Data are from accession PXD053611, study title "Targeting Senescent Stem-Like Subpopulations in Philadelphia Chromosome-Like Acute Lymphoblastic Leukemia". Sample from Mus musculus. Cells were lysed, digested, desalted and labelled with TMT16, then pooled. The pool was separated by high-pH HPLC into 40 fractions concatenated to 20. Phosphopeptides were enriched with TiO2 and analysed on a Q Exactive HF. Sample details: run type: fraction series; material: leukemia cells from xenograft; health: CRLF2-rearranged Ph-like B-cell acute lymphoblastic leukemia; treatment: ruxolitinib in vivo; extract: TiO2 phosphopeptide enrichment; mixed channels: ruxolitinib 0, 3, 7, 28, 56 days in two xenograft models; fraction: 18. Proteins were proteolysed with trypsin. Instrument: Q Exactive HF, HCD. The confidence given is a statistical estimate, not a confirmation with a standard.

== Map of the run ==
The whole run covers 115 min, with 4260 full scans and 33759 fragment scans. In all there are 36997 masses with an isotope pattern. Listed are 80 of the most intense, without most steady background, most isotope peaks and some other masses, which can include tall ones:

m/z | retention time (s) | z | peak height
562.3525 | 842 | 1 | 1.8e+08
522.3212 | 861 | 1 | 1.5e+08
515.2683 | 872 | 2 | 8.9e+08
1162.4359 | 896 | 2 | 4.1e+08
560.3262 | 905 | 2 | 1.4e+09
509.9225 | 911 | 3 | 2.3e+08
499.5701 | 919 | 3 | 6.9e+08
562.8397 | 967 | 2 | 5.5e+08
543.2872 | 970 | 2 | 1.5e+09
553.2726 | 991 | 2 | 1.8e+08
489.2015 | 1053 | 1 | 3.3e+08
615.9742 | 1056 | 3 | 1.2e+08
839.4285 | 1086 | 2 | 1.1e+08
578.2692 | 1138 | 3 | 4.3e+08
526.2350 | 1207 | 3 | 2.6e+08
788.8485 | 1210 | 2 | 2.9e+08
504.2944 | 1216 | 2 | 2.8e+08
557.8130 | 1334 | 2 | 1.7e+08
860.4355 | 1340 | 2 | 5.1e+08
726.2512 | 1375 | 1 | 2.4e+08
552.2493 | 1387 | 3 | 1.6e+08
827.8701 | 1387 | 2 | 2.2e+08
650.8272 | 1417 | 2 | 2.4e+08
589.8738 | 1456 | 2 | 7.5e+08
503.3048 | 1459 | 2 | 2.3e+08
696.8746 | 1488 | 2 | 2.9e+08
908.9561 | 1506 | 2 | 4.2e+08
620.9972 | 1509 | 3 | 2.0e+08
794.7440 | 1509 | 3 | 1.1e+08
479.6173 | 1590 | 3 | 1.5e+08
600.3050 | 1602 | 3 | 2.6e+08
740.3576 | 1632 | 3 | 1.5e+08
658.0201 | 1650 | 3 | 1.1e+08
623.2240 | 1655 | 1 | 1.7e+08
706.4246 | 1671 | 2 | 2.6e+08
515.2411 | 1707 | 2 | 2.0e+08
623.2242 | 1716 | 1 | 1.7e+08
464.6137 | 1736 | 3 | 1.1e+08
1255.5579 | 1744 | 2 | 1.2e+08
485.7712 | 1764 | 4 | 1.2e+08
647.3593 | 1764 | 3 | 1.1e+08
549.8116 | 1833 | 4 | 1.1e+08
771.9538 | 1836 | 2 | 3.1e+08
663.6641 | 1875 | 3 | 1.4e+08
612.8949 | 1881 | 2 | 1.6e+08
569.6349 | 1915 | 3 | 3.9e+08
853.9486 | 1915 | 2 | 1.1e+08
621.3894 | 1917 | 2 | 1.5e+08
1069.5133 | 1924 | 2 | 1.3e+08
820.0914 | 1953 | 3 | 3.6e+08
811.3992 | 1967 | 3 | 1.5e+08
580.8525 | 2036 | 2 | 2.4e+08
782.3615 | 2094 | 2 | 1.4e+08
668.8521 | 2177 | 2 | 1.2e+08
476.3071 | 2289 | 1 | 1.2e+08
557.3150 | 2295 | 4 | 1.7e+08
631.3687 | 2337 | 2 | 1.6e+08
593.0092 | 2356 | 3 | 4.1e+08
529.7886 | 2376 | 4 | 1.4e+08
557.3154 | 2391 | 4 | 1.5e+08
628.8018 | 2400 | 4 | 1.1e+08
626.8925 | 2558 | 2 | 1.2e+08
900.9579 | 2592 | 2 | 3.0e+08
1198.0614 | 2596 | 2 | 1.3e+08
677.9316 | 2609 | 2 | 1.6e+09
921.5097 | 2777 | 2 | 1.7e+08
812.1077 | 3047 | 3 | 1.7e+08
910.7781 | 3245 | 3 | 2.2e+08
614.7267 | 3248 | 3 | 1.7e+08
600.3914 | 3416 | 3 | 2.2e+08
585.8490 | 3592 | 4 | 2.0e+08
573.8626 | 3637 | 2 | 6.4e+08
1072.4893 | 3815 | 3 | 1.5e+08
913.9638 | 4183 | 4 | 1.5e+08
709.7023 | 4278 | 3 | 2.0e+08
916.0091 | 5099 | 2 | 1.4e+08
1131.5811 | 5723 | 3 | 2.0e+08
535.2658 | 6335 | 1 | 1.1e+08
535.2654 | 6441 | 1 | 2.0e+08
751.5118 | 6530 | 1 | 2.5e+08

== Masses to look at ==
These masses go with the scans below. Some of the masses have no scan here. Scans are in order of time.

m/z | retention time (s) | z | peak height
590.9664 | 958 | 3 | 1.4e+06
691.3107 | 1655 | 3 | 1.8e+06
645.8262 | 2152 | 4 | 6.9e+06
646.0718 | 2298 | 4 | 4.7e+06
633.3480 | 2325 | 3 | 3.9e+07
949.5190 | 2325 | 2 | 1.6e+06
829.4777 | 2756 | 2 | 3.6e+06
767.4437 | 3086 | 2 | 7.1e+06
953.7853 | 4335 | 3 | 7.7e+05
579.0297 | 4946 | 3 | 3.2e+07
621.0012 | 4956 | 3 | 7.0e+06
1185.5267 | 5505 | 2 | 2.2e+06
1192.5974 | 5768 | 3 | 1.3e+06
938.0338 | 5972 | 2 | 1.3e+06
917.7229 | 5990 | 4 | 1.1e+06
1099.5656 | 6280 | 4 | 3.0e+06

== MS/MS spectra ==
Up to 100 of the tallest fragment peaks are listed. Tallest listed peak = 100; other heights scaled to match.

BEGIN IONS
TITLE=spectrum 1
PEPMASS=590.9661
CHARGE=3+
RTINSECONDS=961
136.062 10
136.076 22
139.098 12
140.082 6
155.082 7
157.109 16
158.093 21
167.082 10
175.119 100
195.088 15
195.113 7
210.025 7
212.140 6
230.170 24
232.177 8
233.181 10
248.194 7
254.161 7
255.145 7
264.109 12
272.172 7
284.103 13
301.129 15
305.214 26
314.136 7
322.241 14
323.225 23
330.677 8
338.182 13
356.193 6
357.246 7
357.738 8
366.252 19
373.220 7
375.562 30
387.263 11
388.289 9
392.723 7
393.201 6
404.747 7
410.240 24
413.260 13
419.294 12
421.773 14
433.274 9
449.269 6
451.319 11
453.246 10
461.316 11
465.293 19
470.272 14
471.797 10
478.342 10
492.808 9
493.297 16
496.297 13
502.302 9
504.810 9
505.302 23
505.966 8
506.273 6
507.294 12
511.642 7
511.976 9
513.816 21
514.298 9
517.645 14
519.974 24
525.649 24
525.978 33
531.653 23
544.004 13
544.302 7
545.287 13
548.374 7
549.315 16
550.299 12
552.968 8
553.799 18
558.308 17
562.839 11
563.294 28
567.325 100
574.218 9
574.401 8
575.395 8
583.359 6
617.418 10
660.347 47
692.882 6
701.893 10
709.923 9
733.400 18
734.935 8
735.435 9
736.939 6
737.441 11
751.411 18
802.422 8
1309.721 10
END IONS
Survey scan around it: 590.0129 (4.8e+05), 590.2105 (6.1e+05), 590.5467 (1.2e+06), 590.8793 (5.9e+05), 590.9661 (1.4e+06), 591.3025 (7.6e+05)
Peptide call: no confident match

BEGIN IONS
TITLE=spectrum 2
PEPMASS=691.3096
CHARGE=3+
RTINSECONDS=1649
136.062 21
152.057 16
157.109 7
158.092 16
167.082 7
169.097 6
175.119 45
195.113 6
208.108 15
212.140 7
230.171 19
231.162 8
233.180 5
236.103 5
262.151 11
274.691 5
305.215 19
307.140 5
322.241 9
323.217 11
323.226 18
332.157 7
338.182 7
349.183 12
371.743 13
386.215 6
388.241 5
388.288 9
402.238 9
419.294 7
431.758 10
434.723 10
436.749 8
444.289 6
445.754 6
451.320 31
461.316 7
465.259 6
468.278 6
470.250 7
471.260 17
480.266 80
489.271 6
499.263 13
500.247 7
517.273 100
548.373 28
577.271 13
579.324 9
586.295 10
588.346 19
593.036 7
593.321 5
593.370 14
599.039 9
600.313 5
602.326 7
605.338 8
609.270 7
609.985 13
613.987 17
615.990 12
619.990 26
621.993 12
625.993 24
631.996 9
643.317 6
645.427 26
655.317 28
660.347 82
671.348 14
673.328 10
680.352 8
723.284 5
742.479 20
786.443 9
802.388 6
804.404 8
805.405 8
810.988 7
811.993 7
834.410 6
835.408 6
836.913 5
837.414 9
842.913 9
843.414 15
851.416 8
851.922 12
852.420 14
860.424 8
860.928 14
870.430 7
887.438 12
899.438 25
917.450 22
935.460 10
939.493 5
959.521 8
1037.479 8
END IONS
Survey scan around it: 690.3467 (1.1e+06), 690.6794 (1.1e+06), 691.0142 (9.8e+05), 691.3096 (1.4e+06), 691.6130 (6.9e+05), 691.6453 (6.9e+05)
Peptide call: (tmtpro)-RSGPTSS(ph)PFSS(ph)PASSR 75% / (tmtpro)-RSGPTS(ph)SPFSS(ph)PASSR 20%
Localization is not certain.
Fragment ions for the first candidate: {"175.119": "y(1)", "262.151": "y(2)", "349.183": "y(3)", "517.273": "y(5)", "461.316": "b(1)", "231.162": "b(1)++", "402.238": "b(5)++", "445.754": "b(6)++", "157.109": "y(1)-H2O", "158.092": "y(1)-NH3", "332.157": "y(3)-NH3", "499.263": "y(5)-H2O", "500.247": "y(5)-NH3", "586.295": "y(6)-H3PO4", "673.328": "y(7)-H3PO4", "917.450": "y(9)-H3PO4", "588.346": "b(3)-NH3", "786.443": "b(5)-NH3", "436.749": "b(6)-H2O++", "959.521": "b(7)-H3PO4", "480.266": "b(7)-H3PO4++", "602.326": "b(9)-H3PO4++", "305.215": "whole tag"}

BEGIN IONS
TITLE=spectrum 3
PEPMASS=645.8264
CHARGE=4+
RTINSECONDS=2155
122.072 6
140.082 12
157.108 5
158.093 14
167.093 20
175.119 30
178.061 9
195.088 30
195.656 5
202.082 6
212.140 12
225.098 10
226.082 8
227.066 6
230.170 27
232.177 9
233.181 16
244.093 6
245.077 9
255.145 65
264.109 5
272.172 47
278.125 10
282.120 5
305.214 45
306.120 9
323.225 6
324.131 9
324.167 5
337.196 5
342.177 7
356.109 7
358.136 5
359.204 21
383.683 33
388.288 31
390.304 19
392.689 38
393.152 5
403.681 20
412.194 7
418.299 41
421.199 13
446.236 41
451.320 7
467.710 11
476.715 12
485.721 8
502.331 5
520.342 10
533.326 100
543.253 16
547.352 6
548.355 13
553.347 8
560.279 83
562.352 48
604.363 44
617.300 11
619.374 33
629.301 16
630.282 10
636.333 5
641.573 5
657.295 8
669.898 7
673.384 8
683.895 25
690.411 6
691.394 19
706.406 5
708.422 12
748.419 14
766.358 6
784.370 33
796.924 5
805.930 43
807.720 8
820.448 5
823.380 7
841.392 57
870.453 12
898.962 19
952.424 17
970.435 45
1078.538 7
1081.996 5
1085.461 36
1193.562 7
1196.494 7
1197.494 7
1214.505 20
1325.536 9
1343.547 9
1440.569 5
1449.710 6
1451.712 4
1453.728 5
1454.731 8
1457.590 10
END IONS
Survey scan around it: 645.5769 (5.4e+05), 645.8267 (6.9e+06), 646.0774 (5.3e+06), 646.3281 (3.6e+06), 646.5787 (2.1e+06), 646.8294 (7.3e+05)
Peptide call: (tmtpro)-IDASK(tmtpro)NEEDEGHSNSSPR 99%
Fragment ions: {"175.119": "y(1)", "272.172": "y(2)", "359.204": "y(3)", "446.236": "y(4)", "560.279": "y(5)", "784.370": "y(7)", "392.689": "y(7)++", "841.392": "y(8)", "421.199": "y(8)++", "970.435": "y(9)", "485.721": "y(9)++", "1085.461": "y(10)", "1214.505": "y(11)", "1343.547": "y(12)", "1457.590": "y(13)", "1081.996": "y(17)++", "418.299": "b(1)", "533.326": "b(2)", "604.363": "b(3)", "691.394": "b(4)", "562.352": "b(5)++", "619.374": "b(6)++", "683.895": "b(7)++", "748.419": "b(8)++", "805.930": "b(9)++", "870.453": "b(10)++", "898.962": "b(11)++", "157.108": "y(1)-H2O", "158.093": "y(1)-NH3", "255.145": "y(2)-NH3", "342.177": "y(3)-NH3", "543.253": "y(5)-NH3", "629.301": "y(6)-H2O", "630.282": "y(6)-NH3", "766.358": "y(7)-H2O", "383.683": "y(7)-H2O++", "823.380": "y(8)-H2O", "412.194": "y(8)-H2O++", "952.424": "y(9)-H2O", "476.715": "y(9)-H2O++", "1196.494": "y(11)-H2O", "1325.536": "y(12)-H2O", "1440.569": "y(13)-NH3", "673.384": "b(4)-H2O", "553.347": "b(5)-H2O++", "796.924": "b(9)-H2O++", "390.304": "a(1)", "641.573": "prec-NH3++++", "167.093": "int(GH-CO)", "195.088": "int(GH)", "202.082": "int(SN)", "225.098": "int(HS)", "226.082": "int(NE-H2O)", "227.066": "int(ED-H2O)", "244.093": "int(NE)", "245.077": "int(ED)", "264.109": "int(GHS-H2O)", "282.120": "int(GHS)", "306.120": "int(EGH-H2O)", "324.131": "int(EGH)", "502.331": "int(SK(tmtpro)-H2O)", "520.342": "int(SK(tmtpro))", "547.352": "int(K(tmtpro)N)", "706.406": "int(DASK(tmtpro))", "305.214": "whole tag", "1197.494": "y(11)-H2O isotope"}

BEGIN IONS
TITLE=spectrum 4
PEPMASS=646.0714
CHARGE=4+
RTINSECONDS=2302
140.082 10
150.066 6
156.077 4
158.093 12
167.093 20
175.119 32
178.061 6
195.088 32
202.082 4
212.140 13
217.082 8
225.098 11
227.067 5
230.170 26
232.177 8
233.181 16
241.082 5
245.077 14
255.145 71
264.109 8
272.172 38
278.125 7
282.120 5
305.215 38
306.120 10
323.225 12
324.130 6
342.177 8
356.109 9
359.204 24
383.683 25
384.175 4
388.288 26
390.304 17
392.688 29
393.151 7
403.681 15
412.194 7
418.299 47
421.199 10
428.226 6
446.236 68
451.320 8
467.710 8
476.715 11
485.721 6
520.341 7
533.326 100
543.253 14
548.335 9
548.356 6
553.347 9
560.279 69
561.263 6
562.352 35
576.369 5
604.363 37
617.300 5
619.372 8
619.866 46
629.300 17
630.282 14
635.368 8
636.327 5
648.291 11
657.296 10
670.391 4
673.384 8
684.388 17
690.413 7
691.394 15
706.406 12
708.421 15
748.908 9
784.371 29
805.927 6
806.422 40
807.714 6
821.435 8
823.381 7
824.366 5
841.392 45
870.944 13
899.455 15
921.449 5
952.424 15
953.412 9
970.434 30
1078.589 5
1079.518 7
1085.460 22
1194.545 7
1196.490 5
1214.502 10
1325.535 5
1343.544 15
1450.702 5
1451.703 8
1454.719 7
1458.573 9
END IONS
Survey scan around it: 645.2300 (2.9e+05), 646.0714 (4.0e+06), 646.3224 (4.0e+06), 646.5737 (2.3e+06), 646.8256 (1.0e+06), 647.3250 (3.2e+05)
Against scan 3, this peptide measures about 0.98 Da heavier. Shared peaks include scan 3's y(7)++, y(8), y(8)++, y(9), y(9)++, y(10), y(11) and y(12). Moved by the same mass, divided by the ion's charge: that scan's b(6)++ to 619.866, b(7)++ to 684.388, b(8)++ to 748.908, b(9)++ to 806.422, b(10)++ to 870.944.
Peptide call: (tmtpro)-IDASK(tmtpro)N(deam)EEDEGHSNSSPR 99%
Fragment ions: {"175.119": "y(1)", "272.172": "y(2)", "359.204": "y(3)", "446.236": "y(4)", "560.279": "y(5)", "784.371": "y(7)", "392.688": "y(7)++", "841.392": "y(8)", "421.199": "y(8)++", "970.434": "y(9)", "485.721": "y(9)++", "1085.460": "y(10)", "1214.502": "y(11)", "1343.544": "y(12)", "1458.573": "y(13)", "418.299": "b(1)", "533.326": "b(2)", "604.363": "b(3)", "691.394": "b(4)", "562.352": "b(5)++", "619.866": "b(6)++", "684.388": "b(7)++", "748.908": "b(8)++", "806.422": "b(9)++", "870.944": "b(10)++", "899.455": "b(11)++", "158.093": "y(1)-NH3", "255.145": "y(2)-NH3", "342.177": "y(3)-NH3", "428.226": "y(4)-H2O", "543.253": "y(5)-NH3", "629.300": "y(6)-H2O", "630.282": "y(6)-NH3", "383.683": "y(7)-H2O++", "384.175": "y(7)-NH3++", "823.381": "y(8)-H2O", "824.366": "y(8)-NH3", "412.194": "y(8)-H2O++", "952.424": "y(9)-H2O", "953.412": "y(9)-NH3", "476.715": "y(9)-H2O++", "1196.490": "y(11)-H2O", "1325.535": "y(12)-H2O", "673.384": "b(4)-H2O", "553.347": "b(5)-H2O++", "390.304": "a(1)", "576.369": "a(3)", "167.093": "int(GH-CO)", "195.088": "int(GH)", "202.082": "int(SN)", "217.082": "int(N(deam)E-CO)", "225.098": "int(HS)", "227.067": "int(N(deam)E-H2O)", "245.077": "int(N(deam)E)", "264.109": "int(GHS-H2O)", "282.120": "int(GHS)", "306.120": "int(EGH-H2O)", "324.130": "int(EGH)", "520.341": "int(SK(tmtpro))", "548.335": "int(K(tmtpro)N(deam))", "635.368": "int(SK(tmtpro)N(deam))", "706.406": "int(DASK(tmtpro))", "305.215": "whole tag"}

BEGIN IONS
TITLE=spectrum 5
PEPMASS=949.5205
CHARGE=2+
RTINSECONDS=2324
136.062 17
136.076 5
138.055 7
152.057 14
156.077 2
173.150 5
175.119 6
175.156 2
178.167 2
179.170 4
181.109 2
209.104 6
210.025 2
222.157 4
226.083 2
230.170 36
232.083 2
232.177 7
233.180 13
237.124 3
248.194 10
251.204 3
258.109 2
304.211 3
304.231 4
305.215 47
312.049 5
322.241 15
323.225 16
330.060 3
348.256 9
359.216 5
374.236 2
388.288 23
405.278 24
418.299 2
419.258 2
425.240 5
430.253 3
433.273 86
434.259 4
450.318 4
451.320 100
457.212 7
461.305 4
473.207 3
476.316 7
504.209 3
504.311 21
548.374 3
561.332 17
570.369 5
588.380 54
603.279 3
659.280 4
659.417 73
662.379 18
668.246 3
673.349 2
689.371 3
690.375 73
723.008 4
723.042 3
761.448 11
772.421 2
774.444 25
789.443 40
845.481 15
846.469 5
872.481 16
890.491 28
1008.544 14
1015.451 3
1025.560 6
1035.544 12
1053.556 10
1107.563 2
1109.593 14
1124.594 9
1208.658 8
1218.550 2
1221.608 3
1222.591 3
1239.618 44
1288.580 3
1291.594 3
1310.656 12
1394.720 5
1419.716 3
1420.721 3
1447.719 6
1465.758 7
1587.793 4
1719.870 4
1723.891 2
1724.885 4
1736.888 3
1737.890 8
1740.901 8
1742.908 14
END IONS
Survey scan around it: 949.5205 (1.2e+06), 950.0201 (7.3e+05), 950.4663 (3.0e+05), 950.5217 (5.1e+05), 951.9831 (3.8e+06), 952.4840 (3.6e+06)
Peptide call: (tmtpro)-QAGEVTYADAHK(tmtpro) 99%
Fragment ions: {"451.320": "y(1)", "588.380": "y(2)", "659.417": "y(3)", "774.444": "y(4)", "845.481": "y(5)", "1008.544": "y(6)", "1109.593": "y(7)", "1208.658": "y(8)", "1394.720": "y(10)", "1465.758": "y(11)", "433.273": "b(1)", "504.311": "b(2)", "561.332": "b(3)", "690.375": "b(4)", "789.443": "b(5)", "890.491": "b(6)", "1053.556": "b(7)", "1124.594": "b(8)", "1239.618": "b(9)", "1310.656": "b(10)", "1447.719": "b(11)", "570.369": "y(2)-H2O", "673.349": "b(4)-NH3", "772.421": "b(5)-NH3", "872.481": "b(6)-H2O", "1035.544": "b(7)-H2O", "1107.563": "b(8)-NH3", "1221.608": "b(9)-H2O", "1222.591": "b(9)-NH3", "405.278": "a(1)", "476.316": "a(2)", "662.379": "a(4)", "761.448": "a(5)", "1025.560": "a(7)", "1419.716": "a(11)", "181.109": "int(AH-CO)", "209.104": "int(AH)", "258.109": "int(AGE)", "136.076": "immonium Y", "305.215": "whole tag", "1420.721": "a(11) isotope"}

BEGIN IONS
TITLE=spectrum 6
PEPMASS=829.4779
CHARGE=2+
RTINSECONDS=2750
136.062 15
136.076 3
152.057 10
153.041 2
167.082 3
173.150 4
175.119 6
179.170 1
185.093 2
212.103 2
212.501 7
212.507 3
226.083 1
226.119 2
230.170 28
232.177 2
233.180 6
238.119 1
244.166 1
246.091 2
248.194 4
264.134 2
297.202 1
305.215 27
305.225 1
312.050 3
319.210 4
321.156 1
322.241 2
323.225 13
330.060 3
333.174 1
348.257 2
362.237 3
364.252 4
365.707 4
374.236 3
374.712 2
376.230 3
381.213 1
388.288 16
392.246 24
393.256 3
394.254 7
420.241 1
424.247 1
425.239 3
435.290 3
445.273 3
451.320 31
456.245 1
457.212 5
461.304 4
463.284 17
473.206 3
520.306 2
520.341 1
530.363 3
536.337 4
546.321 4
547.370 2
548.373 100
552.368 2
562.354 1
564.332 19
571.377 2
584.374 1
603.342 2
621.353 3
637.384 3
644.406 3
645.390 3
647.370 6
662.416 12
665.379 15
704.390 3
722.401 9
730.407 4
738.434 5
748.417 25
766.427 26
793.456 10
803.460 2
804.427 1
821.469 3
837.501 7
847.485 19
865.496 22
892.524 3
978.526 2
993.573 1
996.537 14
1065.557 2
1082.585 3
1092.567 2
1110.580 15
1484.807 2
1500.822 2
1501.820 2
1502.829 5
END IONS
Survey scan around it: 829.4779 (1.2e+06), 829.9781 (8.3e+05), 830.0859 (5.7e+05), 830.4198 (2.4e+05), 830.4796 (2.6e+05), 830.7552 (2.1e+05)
Peptide call: (tmtpro)-SATTTVMNPK(tmtpro) 99%
Fragment ions: {"451.320": "y(1)", "548.373": "y(2)", "662.416": "y(3)", "793.456": "y(4)", "892.524": "y(5)", "993.573": "y(6)", "392.246": "b(1)", "463.284": "b(2)", "564.332": "b(3)", "665.379": "b(4)", "766.427": "b(5)", "865.496": "b(6)", "996.537": "b(7)", "1110.580": "b(8)", "530.363": "y(2)-H2O", "644.406": "y(3)-H2O", "645.390": "y(3)-NH3", "445.273": "b(2)-H2O", "546.321": "b(3)-H2O", "647.370": "b(4)-H2O", "748.417": "b(5)-H2O", "847.485": "b(6)-H2O", "978.526": "b(7)-H2O", "1092.567": "b(8)-H2O", "364.252": "a(1)", "435.290": "a(2)", "536.337": "a(3)", "637.384": "a(4)", "738.434": "a(5)", "837.501": "a(6)", "1082.585": "a(8)", "212.103": "int(NP)", "246.091": "int(MN)", "305.215": "whole tag"}

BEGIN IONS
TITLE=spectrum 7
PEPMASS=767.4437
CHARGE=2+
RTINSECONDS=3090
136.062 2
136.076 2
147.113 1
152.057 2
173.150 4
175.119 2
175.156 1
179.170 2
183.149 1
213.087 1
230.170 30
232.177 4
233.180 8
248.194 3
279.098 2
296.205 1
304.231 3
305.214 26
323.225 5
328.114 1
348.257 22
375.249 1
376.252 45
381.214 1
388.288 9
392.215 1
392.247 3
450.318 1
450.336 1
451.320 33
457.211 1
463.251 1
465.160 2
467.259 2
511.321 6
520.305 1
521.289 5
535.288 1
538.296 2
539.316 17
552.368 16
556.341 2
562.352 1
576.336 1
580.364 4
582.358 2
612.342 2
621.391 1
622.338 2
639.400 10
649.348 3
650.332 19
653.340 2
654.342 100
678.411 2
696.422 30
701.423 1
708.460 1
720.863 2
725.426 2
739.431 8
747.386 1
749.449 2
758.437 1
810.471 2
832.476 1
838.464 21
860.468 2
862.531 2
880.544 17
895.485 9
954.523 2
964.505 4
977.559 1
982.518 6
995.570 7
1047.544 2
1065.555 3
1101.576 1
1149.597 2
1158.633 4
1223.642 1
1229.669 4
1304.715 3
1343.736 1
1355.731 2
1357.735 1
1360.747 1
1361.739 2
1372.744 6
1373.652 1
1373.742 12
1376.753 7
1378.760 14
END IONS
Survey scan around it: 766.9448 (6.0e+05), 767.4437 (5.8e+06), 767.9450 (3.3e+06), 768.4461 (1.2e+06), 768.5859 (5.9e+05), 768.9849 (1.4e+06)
Peptide call: (tmtpro)-AYDIAGSTK(tmtpro) 99%
Fragment ions: {"451.320": "y(1)", "552.368": "y(2)", "639.400": "y(3)", "696.422": "y(4)", "880.544": "y(6)", "995.570": "y(7)", "1158.633": "y(8)", "376.252": "b(1)", "539.316": "b(2)", "654.342": "b(3)", "838.464": "b(5)", "895.485": "b(6)", "982.518": "b(7)", "621.391": "y(3)-H2O", "678.411": "y(4)-H2O", "749.449": "y(5)-H2O", "862.531": "y(6)-H2O", "977.559": "y(7)-H2O", "964.505": "b(7)-H2O", "1065.555": "b(8)-H2O", "348.257": "a(1)", "511.321": "a(2)", "810.471": "a(5)", "954.523": "a(7)", "758.437": "prec-H2O++", "279.098": "int(YD)", "136.076": "immonium Y", "305.214": "whole tag"}

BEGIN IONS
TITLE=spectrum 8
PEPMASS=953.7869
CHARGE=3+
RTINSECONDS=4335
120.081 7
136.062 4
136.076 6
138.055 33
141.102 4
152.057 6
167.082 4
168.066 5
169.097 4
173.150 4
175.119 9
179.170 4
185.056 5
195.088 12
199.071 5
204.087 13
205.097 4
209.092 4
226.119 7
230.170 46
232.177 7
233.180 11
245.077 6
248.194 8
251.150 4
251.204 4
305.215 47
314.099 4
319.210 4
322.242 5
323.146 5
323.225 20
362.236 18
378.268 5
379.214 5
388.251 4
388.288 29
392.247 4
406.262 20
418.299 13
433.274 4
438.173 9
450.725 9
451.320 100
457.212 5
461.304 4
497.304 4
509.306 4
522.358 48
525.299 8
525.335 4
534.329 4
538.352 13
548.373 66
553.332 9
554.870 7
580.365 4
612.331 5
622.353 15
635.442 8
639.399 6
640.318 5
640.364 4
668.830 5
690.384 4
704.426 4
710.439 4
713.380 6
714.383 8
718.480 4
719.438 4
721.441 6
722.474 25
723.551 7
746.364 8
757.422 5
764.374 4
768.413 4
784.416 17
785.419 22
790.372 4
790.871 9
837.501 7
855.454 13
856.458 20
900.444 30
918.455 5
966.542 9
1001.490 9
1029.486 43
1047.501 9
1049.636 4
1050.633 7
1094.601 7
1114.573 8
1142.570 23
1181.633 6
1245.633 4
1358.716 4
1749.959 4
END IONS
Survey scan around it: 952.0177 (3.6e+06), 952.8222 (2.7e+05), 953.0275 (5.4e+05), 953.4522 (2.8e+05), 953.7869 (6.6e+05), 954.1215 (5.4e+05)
Peptide call: (tmtpro)-TFS(ph)YDEIHGQDSGAEDSIAK(tmtpro) with an M+1 precursor 99%
Fragment ions: {"451.320": "y(1)", "522.358": "y(2)", "635.442": "y(3)", "722.474": "y(4)", "837.501": "y(5)", "966.542": "y(6)", "1094.601": "y(8)", "1181.633": "y(9)", "406.262": "b(1)", "553.332": "b(2)", "622.353": "b(3)-H3PO4", "785.419": "b(4)-H3PO4", "900.444": "b(5)-H3PO4", "1029.486": "b(6)-H3PO4", "1142.570": "b(7)-H3PO4", "640.318": "b(8)-H3PO4++", "668.830": "b(9)-H3PO4++", "790.372": "b(11)-H3PO4++", "378.268": "a(1)", "525.335": "a(2)", "323.146": "int(HGQ)", "438.173": "int(HGQD)", "120.081": "immonium F", "136.076": "immonium Y", "305.215": "whole tag", "790.871": "b(11)-H3PO4++ isotope"}

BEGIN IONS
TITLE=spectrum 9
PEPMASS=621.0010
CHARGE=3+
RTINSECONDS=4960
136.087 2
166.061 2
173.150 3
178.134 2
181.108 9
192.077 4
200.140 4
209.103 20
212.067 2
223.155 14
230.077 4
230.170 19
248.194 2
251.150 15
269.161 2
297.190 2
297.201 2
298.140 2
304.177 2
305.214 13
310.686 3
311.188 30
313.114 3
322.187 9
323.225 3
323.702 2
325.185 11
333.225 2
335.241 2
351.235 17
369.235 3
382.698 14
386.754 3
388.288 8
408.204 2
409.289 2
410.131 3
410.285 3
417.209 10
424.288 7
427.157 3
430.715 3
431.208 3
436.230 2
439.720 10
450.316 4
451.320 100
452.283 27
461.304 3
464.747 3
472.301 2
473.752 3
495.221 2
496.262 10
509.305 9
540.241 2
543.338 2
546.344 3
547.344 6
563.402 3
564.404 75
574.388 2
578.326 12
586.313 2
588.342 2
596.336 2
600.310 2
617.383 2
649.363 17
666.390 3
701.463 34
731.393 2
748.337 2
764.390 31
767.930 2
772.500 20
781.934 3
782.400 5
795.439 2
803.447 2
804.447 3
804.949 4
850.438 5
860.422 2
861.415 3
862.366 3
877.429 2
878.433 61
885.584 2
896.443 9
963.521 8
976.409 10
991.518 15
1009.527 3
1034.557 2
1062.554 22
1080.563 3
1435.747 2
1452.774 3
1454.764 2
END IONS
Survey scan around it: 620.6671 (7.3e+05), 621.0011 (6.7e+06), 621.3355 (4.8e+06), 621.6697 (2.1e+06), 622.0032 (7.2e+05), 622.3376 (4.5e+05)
Peptide call: (tmtpro)-FGS(ph)ADNIAHLK(tmtpro) 99%
Fragment ions: {"451.320": "y(1)", "564.404": "y(2)", "701.463": "y(3)", "351.235": "y(3)++", "772.500": "y(4)", "386.754": "y(4)++", "885.584": "y(5)", "452.283": "b(1)", "509.305": "b(2)", "862.366": "b(5)", "976.409": "b(6)", "578.326": "b(3)-H3PO4", "649.363": "b(4)-H3PO4", "764.390": "b(5)-H3PO4", "878.433": "b(6)-H3PO4", "991.518": "b(7)-H3PO4", "1062.554": "b(8)-H3PO4", "600.310": "b(9)-H3PO4++", "424.288": "a(1)", "588.342": "prec-H3PO4+++", "181.108": "int(AH-CO)", "209.103": "int(AH)", "223.155": "int(HL-CO)", "230.077": "int(DN)", "251.150": "int(HL)", "322.187": "int(IAH)", "436.230": "int(NIAH)", "305.214": "whole tag"}

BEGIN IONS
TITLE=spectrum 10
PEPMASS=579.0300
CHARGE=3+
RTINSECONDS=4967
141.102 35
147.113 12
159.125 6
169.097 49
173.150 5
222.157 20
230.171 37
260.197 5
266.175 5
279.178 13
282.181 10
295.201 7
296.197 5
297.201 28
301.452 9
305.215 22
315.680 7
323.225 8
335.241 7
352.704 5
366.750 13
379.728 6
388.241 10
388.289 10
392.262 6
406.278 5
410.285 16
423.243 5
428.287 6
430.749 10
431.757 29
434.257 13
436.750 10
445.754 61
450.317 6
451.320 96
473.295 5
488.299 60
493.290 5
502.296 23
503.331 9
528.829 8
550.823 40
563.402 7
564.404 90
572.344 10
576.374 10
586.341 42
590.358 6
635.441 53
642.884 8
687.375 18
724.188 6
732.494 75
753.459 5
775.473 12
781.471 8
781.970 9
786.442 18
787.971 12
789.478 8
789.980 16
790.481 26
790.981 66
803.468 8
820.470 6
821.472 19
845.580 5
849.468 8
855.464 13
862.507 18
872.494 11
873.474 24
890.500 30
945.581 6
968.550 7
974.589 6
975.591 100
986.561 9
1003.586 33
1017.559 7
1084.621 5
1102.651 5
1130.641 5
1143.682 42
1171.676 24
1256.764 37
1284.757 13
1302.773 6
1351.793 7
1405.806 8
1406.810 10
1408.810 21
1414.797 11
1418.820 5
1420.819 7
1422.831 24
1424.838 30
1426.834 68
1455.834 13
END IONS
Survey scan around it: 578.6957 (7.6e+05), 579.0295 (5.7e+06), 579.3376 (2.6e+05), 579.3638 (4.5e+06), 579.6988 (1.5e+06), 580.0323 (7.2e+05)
Peptide call: (tmtpro)-ERGGVSLPALK(tmtpro) 99%
Fragment ions: {"451.320": "y(1)", "564.404": "y(2)", "635.441": "y(3)", "732.494": "y(4)", "366.750": "y(4)++", "845.580": "y(5)", "434.257": "b(1)", "590.358": "b(2)", "352.704": "b(4)++", "803.468": "b(5)", "890.500": "b(6)", "445.754": "b(6)++", "1003.586": "b(7)", "502.296": "b(7)++", "550.823": "b(8)++", "1171.676": "b(9)", "586.341": "b(9)++", "1284.757": "b(10)", "642.884": "b(10)++", "572.344": "b(2)-H2O", "315.680": "b(3)-NH3++", "687.375": "b(4)-NH3", "786.442": "b(5)-NH3", "872.494": "b(6)-H2O", "873.474": "b(6)-NH3", "436.750": "b(6)-H2O++", "986.561": "b(7)-NH3", "493.290": "b(7)-H2O++", "775.473": "a(5)", "862.507": "a(6)", "975.591": "a(7)", "1143.682": "a(9)", "1256.764": "a(10)", "282.181": "int(LPA)", "305.215": "whole tag"}

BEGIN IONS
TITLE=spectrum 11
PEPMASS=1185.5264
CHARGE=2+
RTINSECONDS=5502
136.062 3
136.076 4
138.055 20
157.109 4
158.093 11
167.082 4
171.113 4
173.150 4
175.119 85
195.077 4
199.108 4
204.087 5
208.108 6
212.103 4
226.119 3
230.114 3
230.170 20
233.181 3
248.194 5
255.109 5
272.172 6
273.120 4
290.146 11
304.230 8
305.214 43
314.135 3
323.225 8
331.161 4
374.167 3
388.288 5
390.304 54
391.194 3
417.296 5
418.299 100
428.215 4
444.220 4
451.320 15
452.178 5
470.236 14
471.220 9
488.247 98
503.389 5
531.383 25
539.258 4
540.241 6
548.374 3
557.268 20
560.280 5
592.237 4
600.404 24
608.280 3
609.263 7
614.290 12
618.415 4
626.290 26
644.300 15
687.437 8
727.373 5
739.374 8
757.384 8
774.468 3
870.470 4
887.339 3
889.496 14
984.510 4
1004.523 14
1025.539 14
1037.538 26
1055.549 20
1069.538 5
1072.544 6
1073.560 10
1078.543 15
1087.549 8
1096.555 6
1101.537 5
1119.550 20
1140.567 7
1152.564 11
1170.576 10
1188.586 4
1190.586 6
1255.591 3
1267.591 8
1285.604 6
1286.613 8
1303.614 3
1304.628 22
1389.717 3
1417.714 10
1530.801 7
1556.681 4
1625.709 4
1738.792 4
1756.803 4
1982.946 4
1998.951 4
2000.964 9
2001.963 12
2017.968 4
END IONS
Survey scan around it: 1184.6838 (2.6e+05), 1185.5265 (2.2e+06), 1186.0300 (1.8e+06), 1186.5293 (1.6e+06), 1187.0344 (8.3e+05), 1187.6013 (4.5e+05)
Peptide call: (tmtpro)-LLSS(ph)SDDDANILSS(ph)PTDR 55% / (tmtpro)-LLSSS(ph)DDDANILSS(ph)PTDR 40% / (tmtpro)-LLS(ph)SSDDDANILSS(ph)PTDR 5%
Localization is not certain.
Fragment ions for the first candidate: {"175.119": "y(1)", "290.146": "y(2)", "391.194": "y(3)", "488.247": "y(4)", "418.299": "b(1)", "531.383": "b(2)", "618.415": "b(3)", "157.109": "y(1)-H2O", "158.093": "y(1)-NH3", "273.120": "y(2)-NH3", "374.167": "y(3)-NH3", "470.236": "y(4)-H2O", "471.220": "y(4)-NH3", "557.268": "y(5)-H3PO4", "644.300": "y(6)-H3PO4", "757.384": "y(7)-H3PO4", "870.470": "y(8)-H3PO4", "984.510": "y(9)-H3PO4", "1055.549": "y(10)-H3PO4", "1170.576": "y(11)-H3PO4", "1285.604": "y(12)-H3PO4", "600.404": "b(3)-H2O", "687.437": "b(4)-H3PO4", "774.468": "b(5)-H3PO4", "889.496": "b(6)-H3PO4", "1004.523": "b(7)-H3PO4", "1119.550": "b(8)-H3PO4", "1190.586": "b(9)-H3PO4", "1304.628": "b(10)-H3PO4", "1417.714": "b(11)-H3PO4", "1530.801": "b(12)-H3PO4", "1982.946": "b(16)-H3PO4", "390.304": "a(1)", "503.389": "a(2)", "171.113": "int(PT-CO)", "199.108": "int(PT)", "314.135": "int(PTD)", "305.214": "whole tag", "1286.613": "y(12)-H3PO4 isotope"}

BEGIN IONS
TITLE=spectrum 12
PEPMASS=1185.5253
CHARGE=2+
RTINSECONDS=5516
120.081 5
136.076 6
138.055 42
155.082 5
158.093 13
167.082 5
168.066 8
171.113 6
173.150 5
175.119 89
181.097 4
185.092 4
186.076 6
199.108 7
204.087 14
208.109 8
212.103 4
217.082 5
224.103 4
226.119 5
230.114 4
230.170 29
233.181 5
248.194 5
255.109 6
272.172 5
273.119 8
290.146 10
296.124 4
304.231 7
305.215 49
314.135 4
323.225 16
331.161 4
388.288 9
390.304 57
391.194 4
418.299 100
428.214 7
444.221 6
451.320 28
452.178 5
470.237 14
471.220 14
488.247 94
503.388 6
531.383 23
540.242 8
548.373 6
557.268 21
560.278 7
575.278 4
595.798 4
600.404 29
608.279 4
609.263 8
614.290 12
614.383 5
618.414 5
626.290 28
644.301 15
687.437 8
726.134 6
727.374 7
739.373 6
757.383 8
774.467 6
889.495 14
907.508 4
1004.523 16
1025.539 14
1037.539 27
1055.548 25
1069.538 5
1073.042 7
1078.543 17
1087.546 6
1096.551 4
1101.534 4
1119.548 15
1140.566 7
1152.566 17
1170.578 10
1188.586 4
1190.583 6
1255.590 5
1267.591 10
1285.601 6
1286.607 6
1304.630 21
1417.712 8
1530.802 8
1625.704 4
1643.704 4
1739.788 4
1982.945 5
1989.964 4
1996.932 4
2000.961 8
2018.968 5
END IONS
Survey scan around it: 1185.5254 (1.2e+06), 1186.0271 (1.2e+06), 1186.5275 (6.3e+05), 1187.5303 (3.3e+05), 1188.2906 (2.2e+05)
Peptide call: (tmtpro)-LLSSS(ph)DDDANILSS(ph)PTDR 45% / (tmtpro)-LLSS(ph)SDDDANILSS(ph)PTDR 40%
Localization is not certain.
Fragment ions for the first candidate: {"175.119": "y(1)", "290.146": "y(2)", "391.194": "y(3)", "488.247": "y(4)", "418.299": "b(1)", "531.383": "b(2)", "618.414": "b(3)", "158.093": "y(1)-NH3", "273.119": "y(2)-NH3", "470.237": "y(4)-H2O", "471.220": "y(4)-NH3", "557.268": "y(5)-H3PO4", "644.301": "y(6)-H3PO4", "757.383": "y(7)-H3PO4", "1055.548": "y(10)-H3PO4", "1170.578": "y(11)-H3PO4", "1285.601": "y(12)-H3PO4", "600.404": "b(3)-H2O", "687.437": "b(4)-H2O", "774.467": "b(5)-H3PO4", "889.495": "b(6)-H3PO4", "1004.523": "b(7)-H3PO4", "1119.548": "b(8)-H3PO4", "1190.583": "b(9)-H3PO4", "1304.630": "b(10)-H3PO4", "1417.712": "b(11)-H3PO4", "1530.802": "b(12)-H3PO4", "1982.945": "b(16)-H3PO4", "390.304": "a(1)", "503.388": "a(2)", "171.113": "int(PT-CO)", "181.097": "int(PT-H2O)", "199.108": "int(PT)", "217.082": "int(TD)", "296.124": "int(PTD-H2O)", "314.135": "int(PTD)", "305.215": "whole tag", "1286.607": "y(12)-H3PO4 isotope"}

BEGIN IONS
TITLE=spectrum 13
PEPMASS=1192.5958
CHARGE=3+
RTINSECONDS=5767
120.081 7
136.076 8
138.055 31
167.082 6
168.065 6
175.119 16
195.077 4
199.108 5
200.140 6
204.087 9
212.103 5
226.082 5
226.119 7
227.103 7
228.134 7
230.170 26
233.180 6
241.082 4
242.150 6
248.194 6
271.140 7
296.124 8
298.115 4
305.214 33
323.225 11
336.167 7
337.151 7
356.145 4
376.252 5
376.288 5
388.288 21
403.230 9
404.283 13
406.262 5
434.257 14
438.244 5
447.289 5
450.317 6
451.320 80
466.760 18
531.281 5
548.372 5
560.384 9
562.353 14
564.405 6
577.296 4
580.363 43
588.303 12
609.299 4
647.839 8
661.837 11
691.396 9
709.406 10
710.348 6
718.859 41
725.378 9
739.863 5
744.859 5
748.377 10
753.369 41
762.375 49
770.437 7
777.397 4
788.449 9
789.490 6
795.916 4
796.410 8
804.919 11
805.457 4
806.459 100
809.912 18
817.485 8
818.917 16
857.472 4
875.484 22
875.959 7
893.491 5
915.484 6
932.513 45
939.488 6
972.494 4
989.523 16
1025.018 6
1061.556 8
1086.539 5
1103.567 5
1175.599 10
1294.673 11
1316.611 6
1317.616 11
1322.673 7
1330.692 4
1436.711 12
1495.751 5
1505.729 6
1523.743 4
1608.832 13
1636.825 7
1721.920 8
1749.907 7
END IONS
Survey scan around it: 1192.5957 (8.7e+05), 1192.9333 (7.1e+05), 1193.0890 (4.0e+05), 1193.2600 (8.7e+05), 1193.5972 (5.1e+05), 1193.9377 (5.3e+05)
Peptide call: (tmtpro)-VRQEDENFNSLLQNGVNLNNS(ph)PEEK(tmtpro) 99%
Fragment ions: {"451.320": "y(1)", "580.363": "y(2)", "709.406": "y(3)", "806.459": "y(4)", "404.283": "b(1)", "560.384": "b(2)", "817.485": "b(4)", "932.513": "b(5)", "466.760": "b(5)++", "1061.556": "b(6)", "531.281": "b(6)++", "1175.599": "b(7)", "588.303": "b(7)++", "1322.673": "b(8)", "661.837": "b(8)++", "1436.711": "b(9)", "718.859": "b(9)++", "1523.743": "b(10)", "762.375": "b(10)++", "1636.825": "b(11)", "818.917": "b(11)++", "1749.907": "b(12)", "939.488": "b(13)++", "1025.018": "b(15)++", "562.353": "y(2)-H2O", "691.396": "y(3)-H2O", "788.449": "y(4)-H2O", "875.484": "y(5)-H3PO4", "438.244": "y(5)-H3PO4++", "989.523": "y(6)-H3PO4", "1103.567": "y(7)-H3PO4", "1330.692": "y(9)-H3PO4", "915.484": "b(5)-NH3", "710.348": "b(9)-NH3++", "1505.729": "b(10)-H2O", "753.369": "b(10)-H2O++", "809.912": "b(11)-H2O++", "376.288": "a(1)", "789.490": "a(4)", "1294.673": "a(8)", "1495.751": "a(10)", "1608.832": "a(11)", "1721.920": "a(12)", "199.108": "int(PE-CO)", "200.140": "int(NL-CO)", "227.103": "int(PE)", "228.134": "int(NL)", "242.150": "int(LQ)", "271.140": "int(NGV)", "356.145": "int(PEE)", "120.081": "immonium F", "305.214": "whole tag"}

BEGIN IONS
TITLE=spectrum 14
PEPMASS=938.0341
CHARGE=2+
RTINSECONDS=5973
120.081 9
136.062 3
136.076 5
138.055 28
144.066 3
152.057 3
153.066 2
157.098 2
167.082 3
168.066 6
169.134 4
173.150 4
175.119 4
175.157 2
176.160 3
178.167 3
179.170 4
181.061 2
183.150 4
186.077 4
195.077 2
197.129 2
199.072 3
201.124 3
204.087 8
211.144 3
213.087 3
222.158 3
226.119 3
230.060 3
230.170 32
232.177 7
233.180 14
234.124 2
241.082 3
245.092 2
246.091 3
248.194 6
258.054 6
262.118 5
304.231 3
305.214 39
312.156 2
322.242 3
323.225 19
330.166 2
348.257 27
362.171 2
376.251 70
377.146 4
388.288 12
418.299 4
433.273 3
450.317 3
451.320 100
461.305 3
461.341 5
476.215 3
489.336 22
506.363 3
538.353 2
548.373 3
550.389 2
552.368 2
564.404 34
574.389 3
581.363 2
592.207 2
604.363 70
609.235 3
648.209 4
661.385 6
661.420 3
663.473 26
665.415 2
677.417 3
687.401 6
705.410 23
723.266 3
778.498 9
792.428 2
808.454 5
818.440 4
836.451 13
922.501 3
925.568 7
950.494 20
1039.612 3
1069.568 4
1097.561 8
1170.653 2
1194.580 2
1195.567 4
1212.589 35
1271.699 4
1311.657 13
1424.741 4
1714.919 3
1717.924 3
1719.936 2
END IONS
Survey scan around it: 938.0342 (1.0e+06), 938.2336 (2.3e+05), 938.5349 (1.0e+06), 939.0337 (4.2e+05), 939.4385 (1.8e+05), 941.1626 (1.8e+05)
Peptide call: (tmtpro)-ALDTMNFDVIK(tmtpro) 99%
Fragment ions: {"451.320": "y(1)", "564.404": "y(2)", "663.473": "y(3)", "778.498": "y(4)", "925.568": "y(5)", "1039.612": "y(6)", "1170.653": "y(7)", "1271.699": "y(8)", "376.251": "b(1)", "489.336": "b(2)", "604.363": "b(3)", "705.410": "b(4)", "836.451": "b(5)", "950.494": "b(6)", "1097.561": "b(7)", "1212.589": "b(8)", "1311.657": "b(9)", "1424.741": "b(10)", "687.401": "b(4)-H2O", "818.440": "b(5)-H2O", "1194.580": "b(8)-H2O", "1195.567": "b(8)-NH3", "348.257": "a(1)", "461.341": "a(2)", "677.417": "a(4)", "808.454": "a(5)", "922.501": "a(6)", "1069.568": "a(7)", "234.124": "int(NF-CO)", "246.091": "int(MN)", "262.118": "int(NF)", "312.156": "int(LDT-H2O)", "330.166": "int(LDT)", "362.171": "int(FDV)", "377.146": "int(NFD)", "476.215": "int(NFDV)", "120.081": "immonium F", "305.214": "whole tag"}

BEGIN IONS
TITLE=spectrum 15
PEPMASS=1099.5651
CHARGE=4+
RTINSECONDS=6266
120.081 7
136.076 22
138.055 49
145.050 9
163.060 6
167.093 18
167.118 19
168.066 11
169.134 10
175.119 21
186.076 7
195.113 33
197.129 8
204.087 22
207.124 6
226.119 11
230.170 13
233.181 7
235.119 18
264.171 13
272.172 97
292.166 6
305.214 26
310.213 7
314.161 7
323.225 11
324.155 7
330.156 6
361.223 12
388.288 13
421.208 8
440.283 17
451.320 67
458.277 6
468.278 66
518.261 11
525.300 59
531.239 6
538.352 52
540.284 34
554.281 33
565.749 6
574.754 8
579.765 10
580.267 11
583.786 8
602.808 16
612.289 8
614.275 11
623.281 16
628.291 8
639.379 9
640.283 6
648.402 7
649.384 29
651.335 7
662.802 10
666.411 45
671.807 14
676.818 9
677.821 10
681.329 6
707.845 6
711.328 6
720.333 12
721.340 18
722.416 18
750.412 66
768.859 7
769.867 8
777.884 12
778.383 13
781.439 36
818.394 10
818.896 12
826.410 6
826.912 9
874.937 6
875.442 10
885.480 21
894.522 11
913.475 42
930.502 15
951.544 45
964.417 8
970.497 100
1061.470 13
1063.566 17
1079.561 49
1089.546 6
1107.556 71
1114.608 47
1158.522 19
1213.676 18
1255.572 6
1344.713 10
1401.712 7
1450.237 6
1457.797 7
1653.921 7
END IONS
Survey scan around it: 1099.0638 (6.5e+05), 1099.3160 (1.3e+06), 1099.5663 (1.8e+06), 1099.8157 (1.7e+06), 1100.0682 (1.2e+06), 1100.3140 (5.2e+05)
Peptide call: (tmtpro)-YGPQYGHPPPPPPPPDYGPHADSPVLM(ox)VYGLDQSK(tmtpro) 65% / (tmtpro)-YGPQYGHPPPPPPPPDYGPH(ox)ADSPVLMVYGLDQSK(tmtpro) 10%
Localization is not certain.
Fragment ions for the first candidate: {"451.320": "y(1)", "538.352": "y(2)", "666.411": "y(3)", "781.439": "y(4)", "894.522": "y(5)", "951.544": "y(6)", "1114.608": "y(7)", "1213.676": "y(8)", "468.278": "b(1)", "525.300": "b(2)", "750.412": "b(4)", "913.475": "b(5)", "970.497": "b(6)", "1107.556": "b(7)", "554.281": "b(7)++", "602.808": "b(8)++", "651.335": "b(9)++", "648.402": "y(3)-H2O", "649.384": "y(3)-NH3", "1089.546": "b(7)-H2O", "440.283": "a(1)", "722.416": "a(4)", "885.480": "a(5)", "1079.561": "a(7)", "167.118": "int(PP-CO)", "169.134": "int(PV-CO)", "195.113": "int(PP)", "197.129": "int(PV)", "207.124": "int(HP-CO)", "226.119": "int(PQ)", "235.119": "int(HP)", "292.166": "int(PPP)", "310.213": "int(PVL)", "136.076": "immonium Y", "305.214": "whole tag"}

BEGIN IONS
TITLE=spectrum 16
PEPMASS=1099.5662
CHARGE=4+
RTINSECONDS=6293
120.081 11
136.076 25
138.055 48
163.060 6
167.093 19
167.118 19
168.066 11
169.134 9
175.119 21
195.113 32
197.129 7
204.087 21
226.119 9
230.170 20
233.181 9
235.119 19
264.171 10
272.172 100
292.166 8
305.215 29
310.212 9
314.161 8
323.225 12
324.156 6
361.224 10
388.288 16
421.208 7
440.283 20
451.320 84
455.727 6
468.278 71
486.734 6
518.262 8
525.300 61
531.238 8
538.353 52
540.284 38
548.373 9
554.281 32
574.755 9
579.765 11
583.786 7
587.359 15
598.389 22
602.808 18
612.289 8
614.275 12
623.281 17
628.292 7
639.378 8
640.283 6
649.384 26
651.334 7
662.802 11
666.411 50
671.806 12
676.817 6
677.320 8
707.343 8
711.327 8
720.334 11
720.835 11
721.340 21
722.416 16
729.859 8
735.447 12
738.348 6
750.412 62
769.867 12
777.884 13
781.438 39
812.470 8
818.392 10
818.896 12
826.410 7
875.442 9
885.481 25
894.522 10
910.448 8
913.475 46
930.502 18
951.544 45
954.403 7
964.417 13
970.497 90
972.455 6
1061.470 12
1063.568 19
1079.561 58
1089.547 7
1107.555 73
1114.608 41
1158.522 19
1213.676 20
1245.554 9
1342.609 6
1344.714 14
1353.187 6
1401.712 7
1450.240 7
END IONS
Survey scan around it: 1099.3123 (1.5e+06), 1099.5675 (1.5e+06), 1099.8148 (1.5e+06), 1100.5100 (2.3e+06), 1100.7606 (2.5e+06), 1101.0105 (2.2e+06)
Peptide call: (tmtpro)-YGPQYGHPPPPPPPPDYGPHADSP(ox)VLMVYGLDQSK(tmtpro) 15% / (tmtpro)-YGPQYGHPPPPPPPPDYGP(ox)HADSPVLMVYGLDQSK(tmtpro) 15% / (tmtpro)-YGPQYGHPPPPPPPPDYGPHADSPVLM(ox)VYGLDQSK(tmtpro) 10% / (tmtpro)-YGPQYGHPPP(ox)PPPPPDYGPHADSPVLMVYGLDQSK(tmtpro) 10%
Localization is not certain.
Fragment ions for the first candidate: {"451.320": "y(1)", "538.353": "y(2)", "666.411": "y(3)", "781.438": "y(4)", "894.522": "y(5)", "951.544": "y(6)", "1114.608": "y(7)", "1213.676": "y(8)", "1344.714": "y(9)", "468.278": "b(1)", "525.300": "b(2)", "750.412": "b(4)", "913.475": "b(5)", "970.497": "b(6)", "1107.555": "b(7)", "554.281": "b(7)++", "602.808": "b(8)++", "651.334": "b(9)++", "649.384": "y(3)-NH3", "1089.547": "b(7)-H2O", "440.283": "a(1)", "722.416": "a(4)", "885.481": "a(5)", "1079.561": "a(7)", "167.118": "int(PP-CO)", "195.113": "int(PP)", "226.119": "int(PQ)", "235.119": "int(HP)", "292.166": "int(PPP)", "136.076": "immonium Y", "305.215": "whole tag"}

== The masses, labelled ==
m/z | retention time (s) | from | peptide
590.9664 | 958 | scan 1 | not assigned
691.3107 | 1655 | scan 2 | (tmtpro)-RSGPTSS(ph)PFSS(ph)PASSR (site uncertain)
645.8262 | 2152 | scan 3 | (tmtpro)-IDASK(tmtpro)NEEDEGHSNSSPR
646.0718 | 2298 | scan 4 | (tmtpro)-IDASK(tmtpro)N(deam)EEDEGHSNSSPR
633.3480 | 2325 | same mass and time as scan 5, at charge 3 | (tmtpro)-QAGEVTYADAHK(tmtpro)
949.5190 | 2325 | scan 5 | (tmtpro)-QAGEVTYADAHK(tmtpro)
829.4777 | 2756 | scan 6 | (tmtpro)-SATTTVMNPK(tmtpro)
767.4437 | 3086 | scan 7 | (tmtpro)-AYDIAGSTK(tmtpro)
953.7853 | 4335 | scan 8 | (tmtpro)-TFS(ph)YDEIHGQDSGAEDSIAK(tmtpro) with an M+1 precursor
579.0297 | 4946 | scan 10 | (tmtpro)-ERGGVSLPALK(tmtpro)
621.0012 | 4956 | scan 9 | (tmtpro)-FGS(ph)ADNIAHLK(tmtpro)
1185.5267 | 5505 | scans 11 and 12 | (tmtpro)-LLSS(ph)SDDDANILSS(ph)PTDR (site uncertain)
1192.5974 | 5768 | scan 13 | (tmtpro)-VRQEDENFNSLLQNGVNLNNS(ph)PEEK(tmtpro)
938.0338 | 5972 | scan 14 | (tmtpro)-ALDTMNFDVIK(tmtpro)
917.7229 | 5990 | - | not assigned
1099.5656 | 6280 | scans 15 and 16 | (tmtpro)-YGPQYGHPPPPPPPPDYGPHADSPVLM(ox)VYGLDQSK(tmtpro) (uncertain)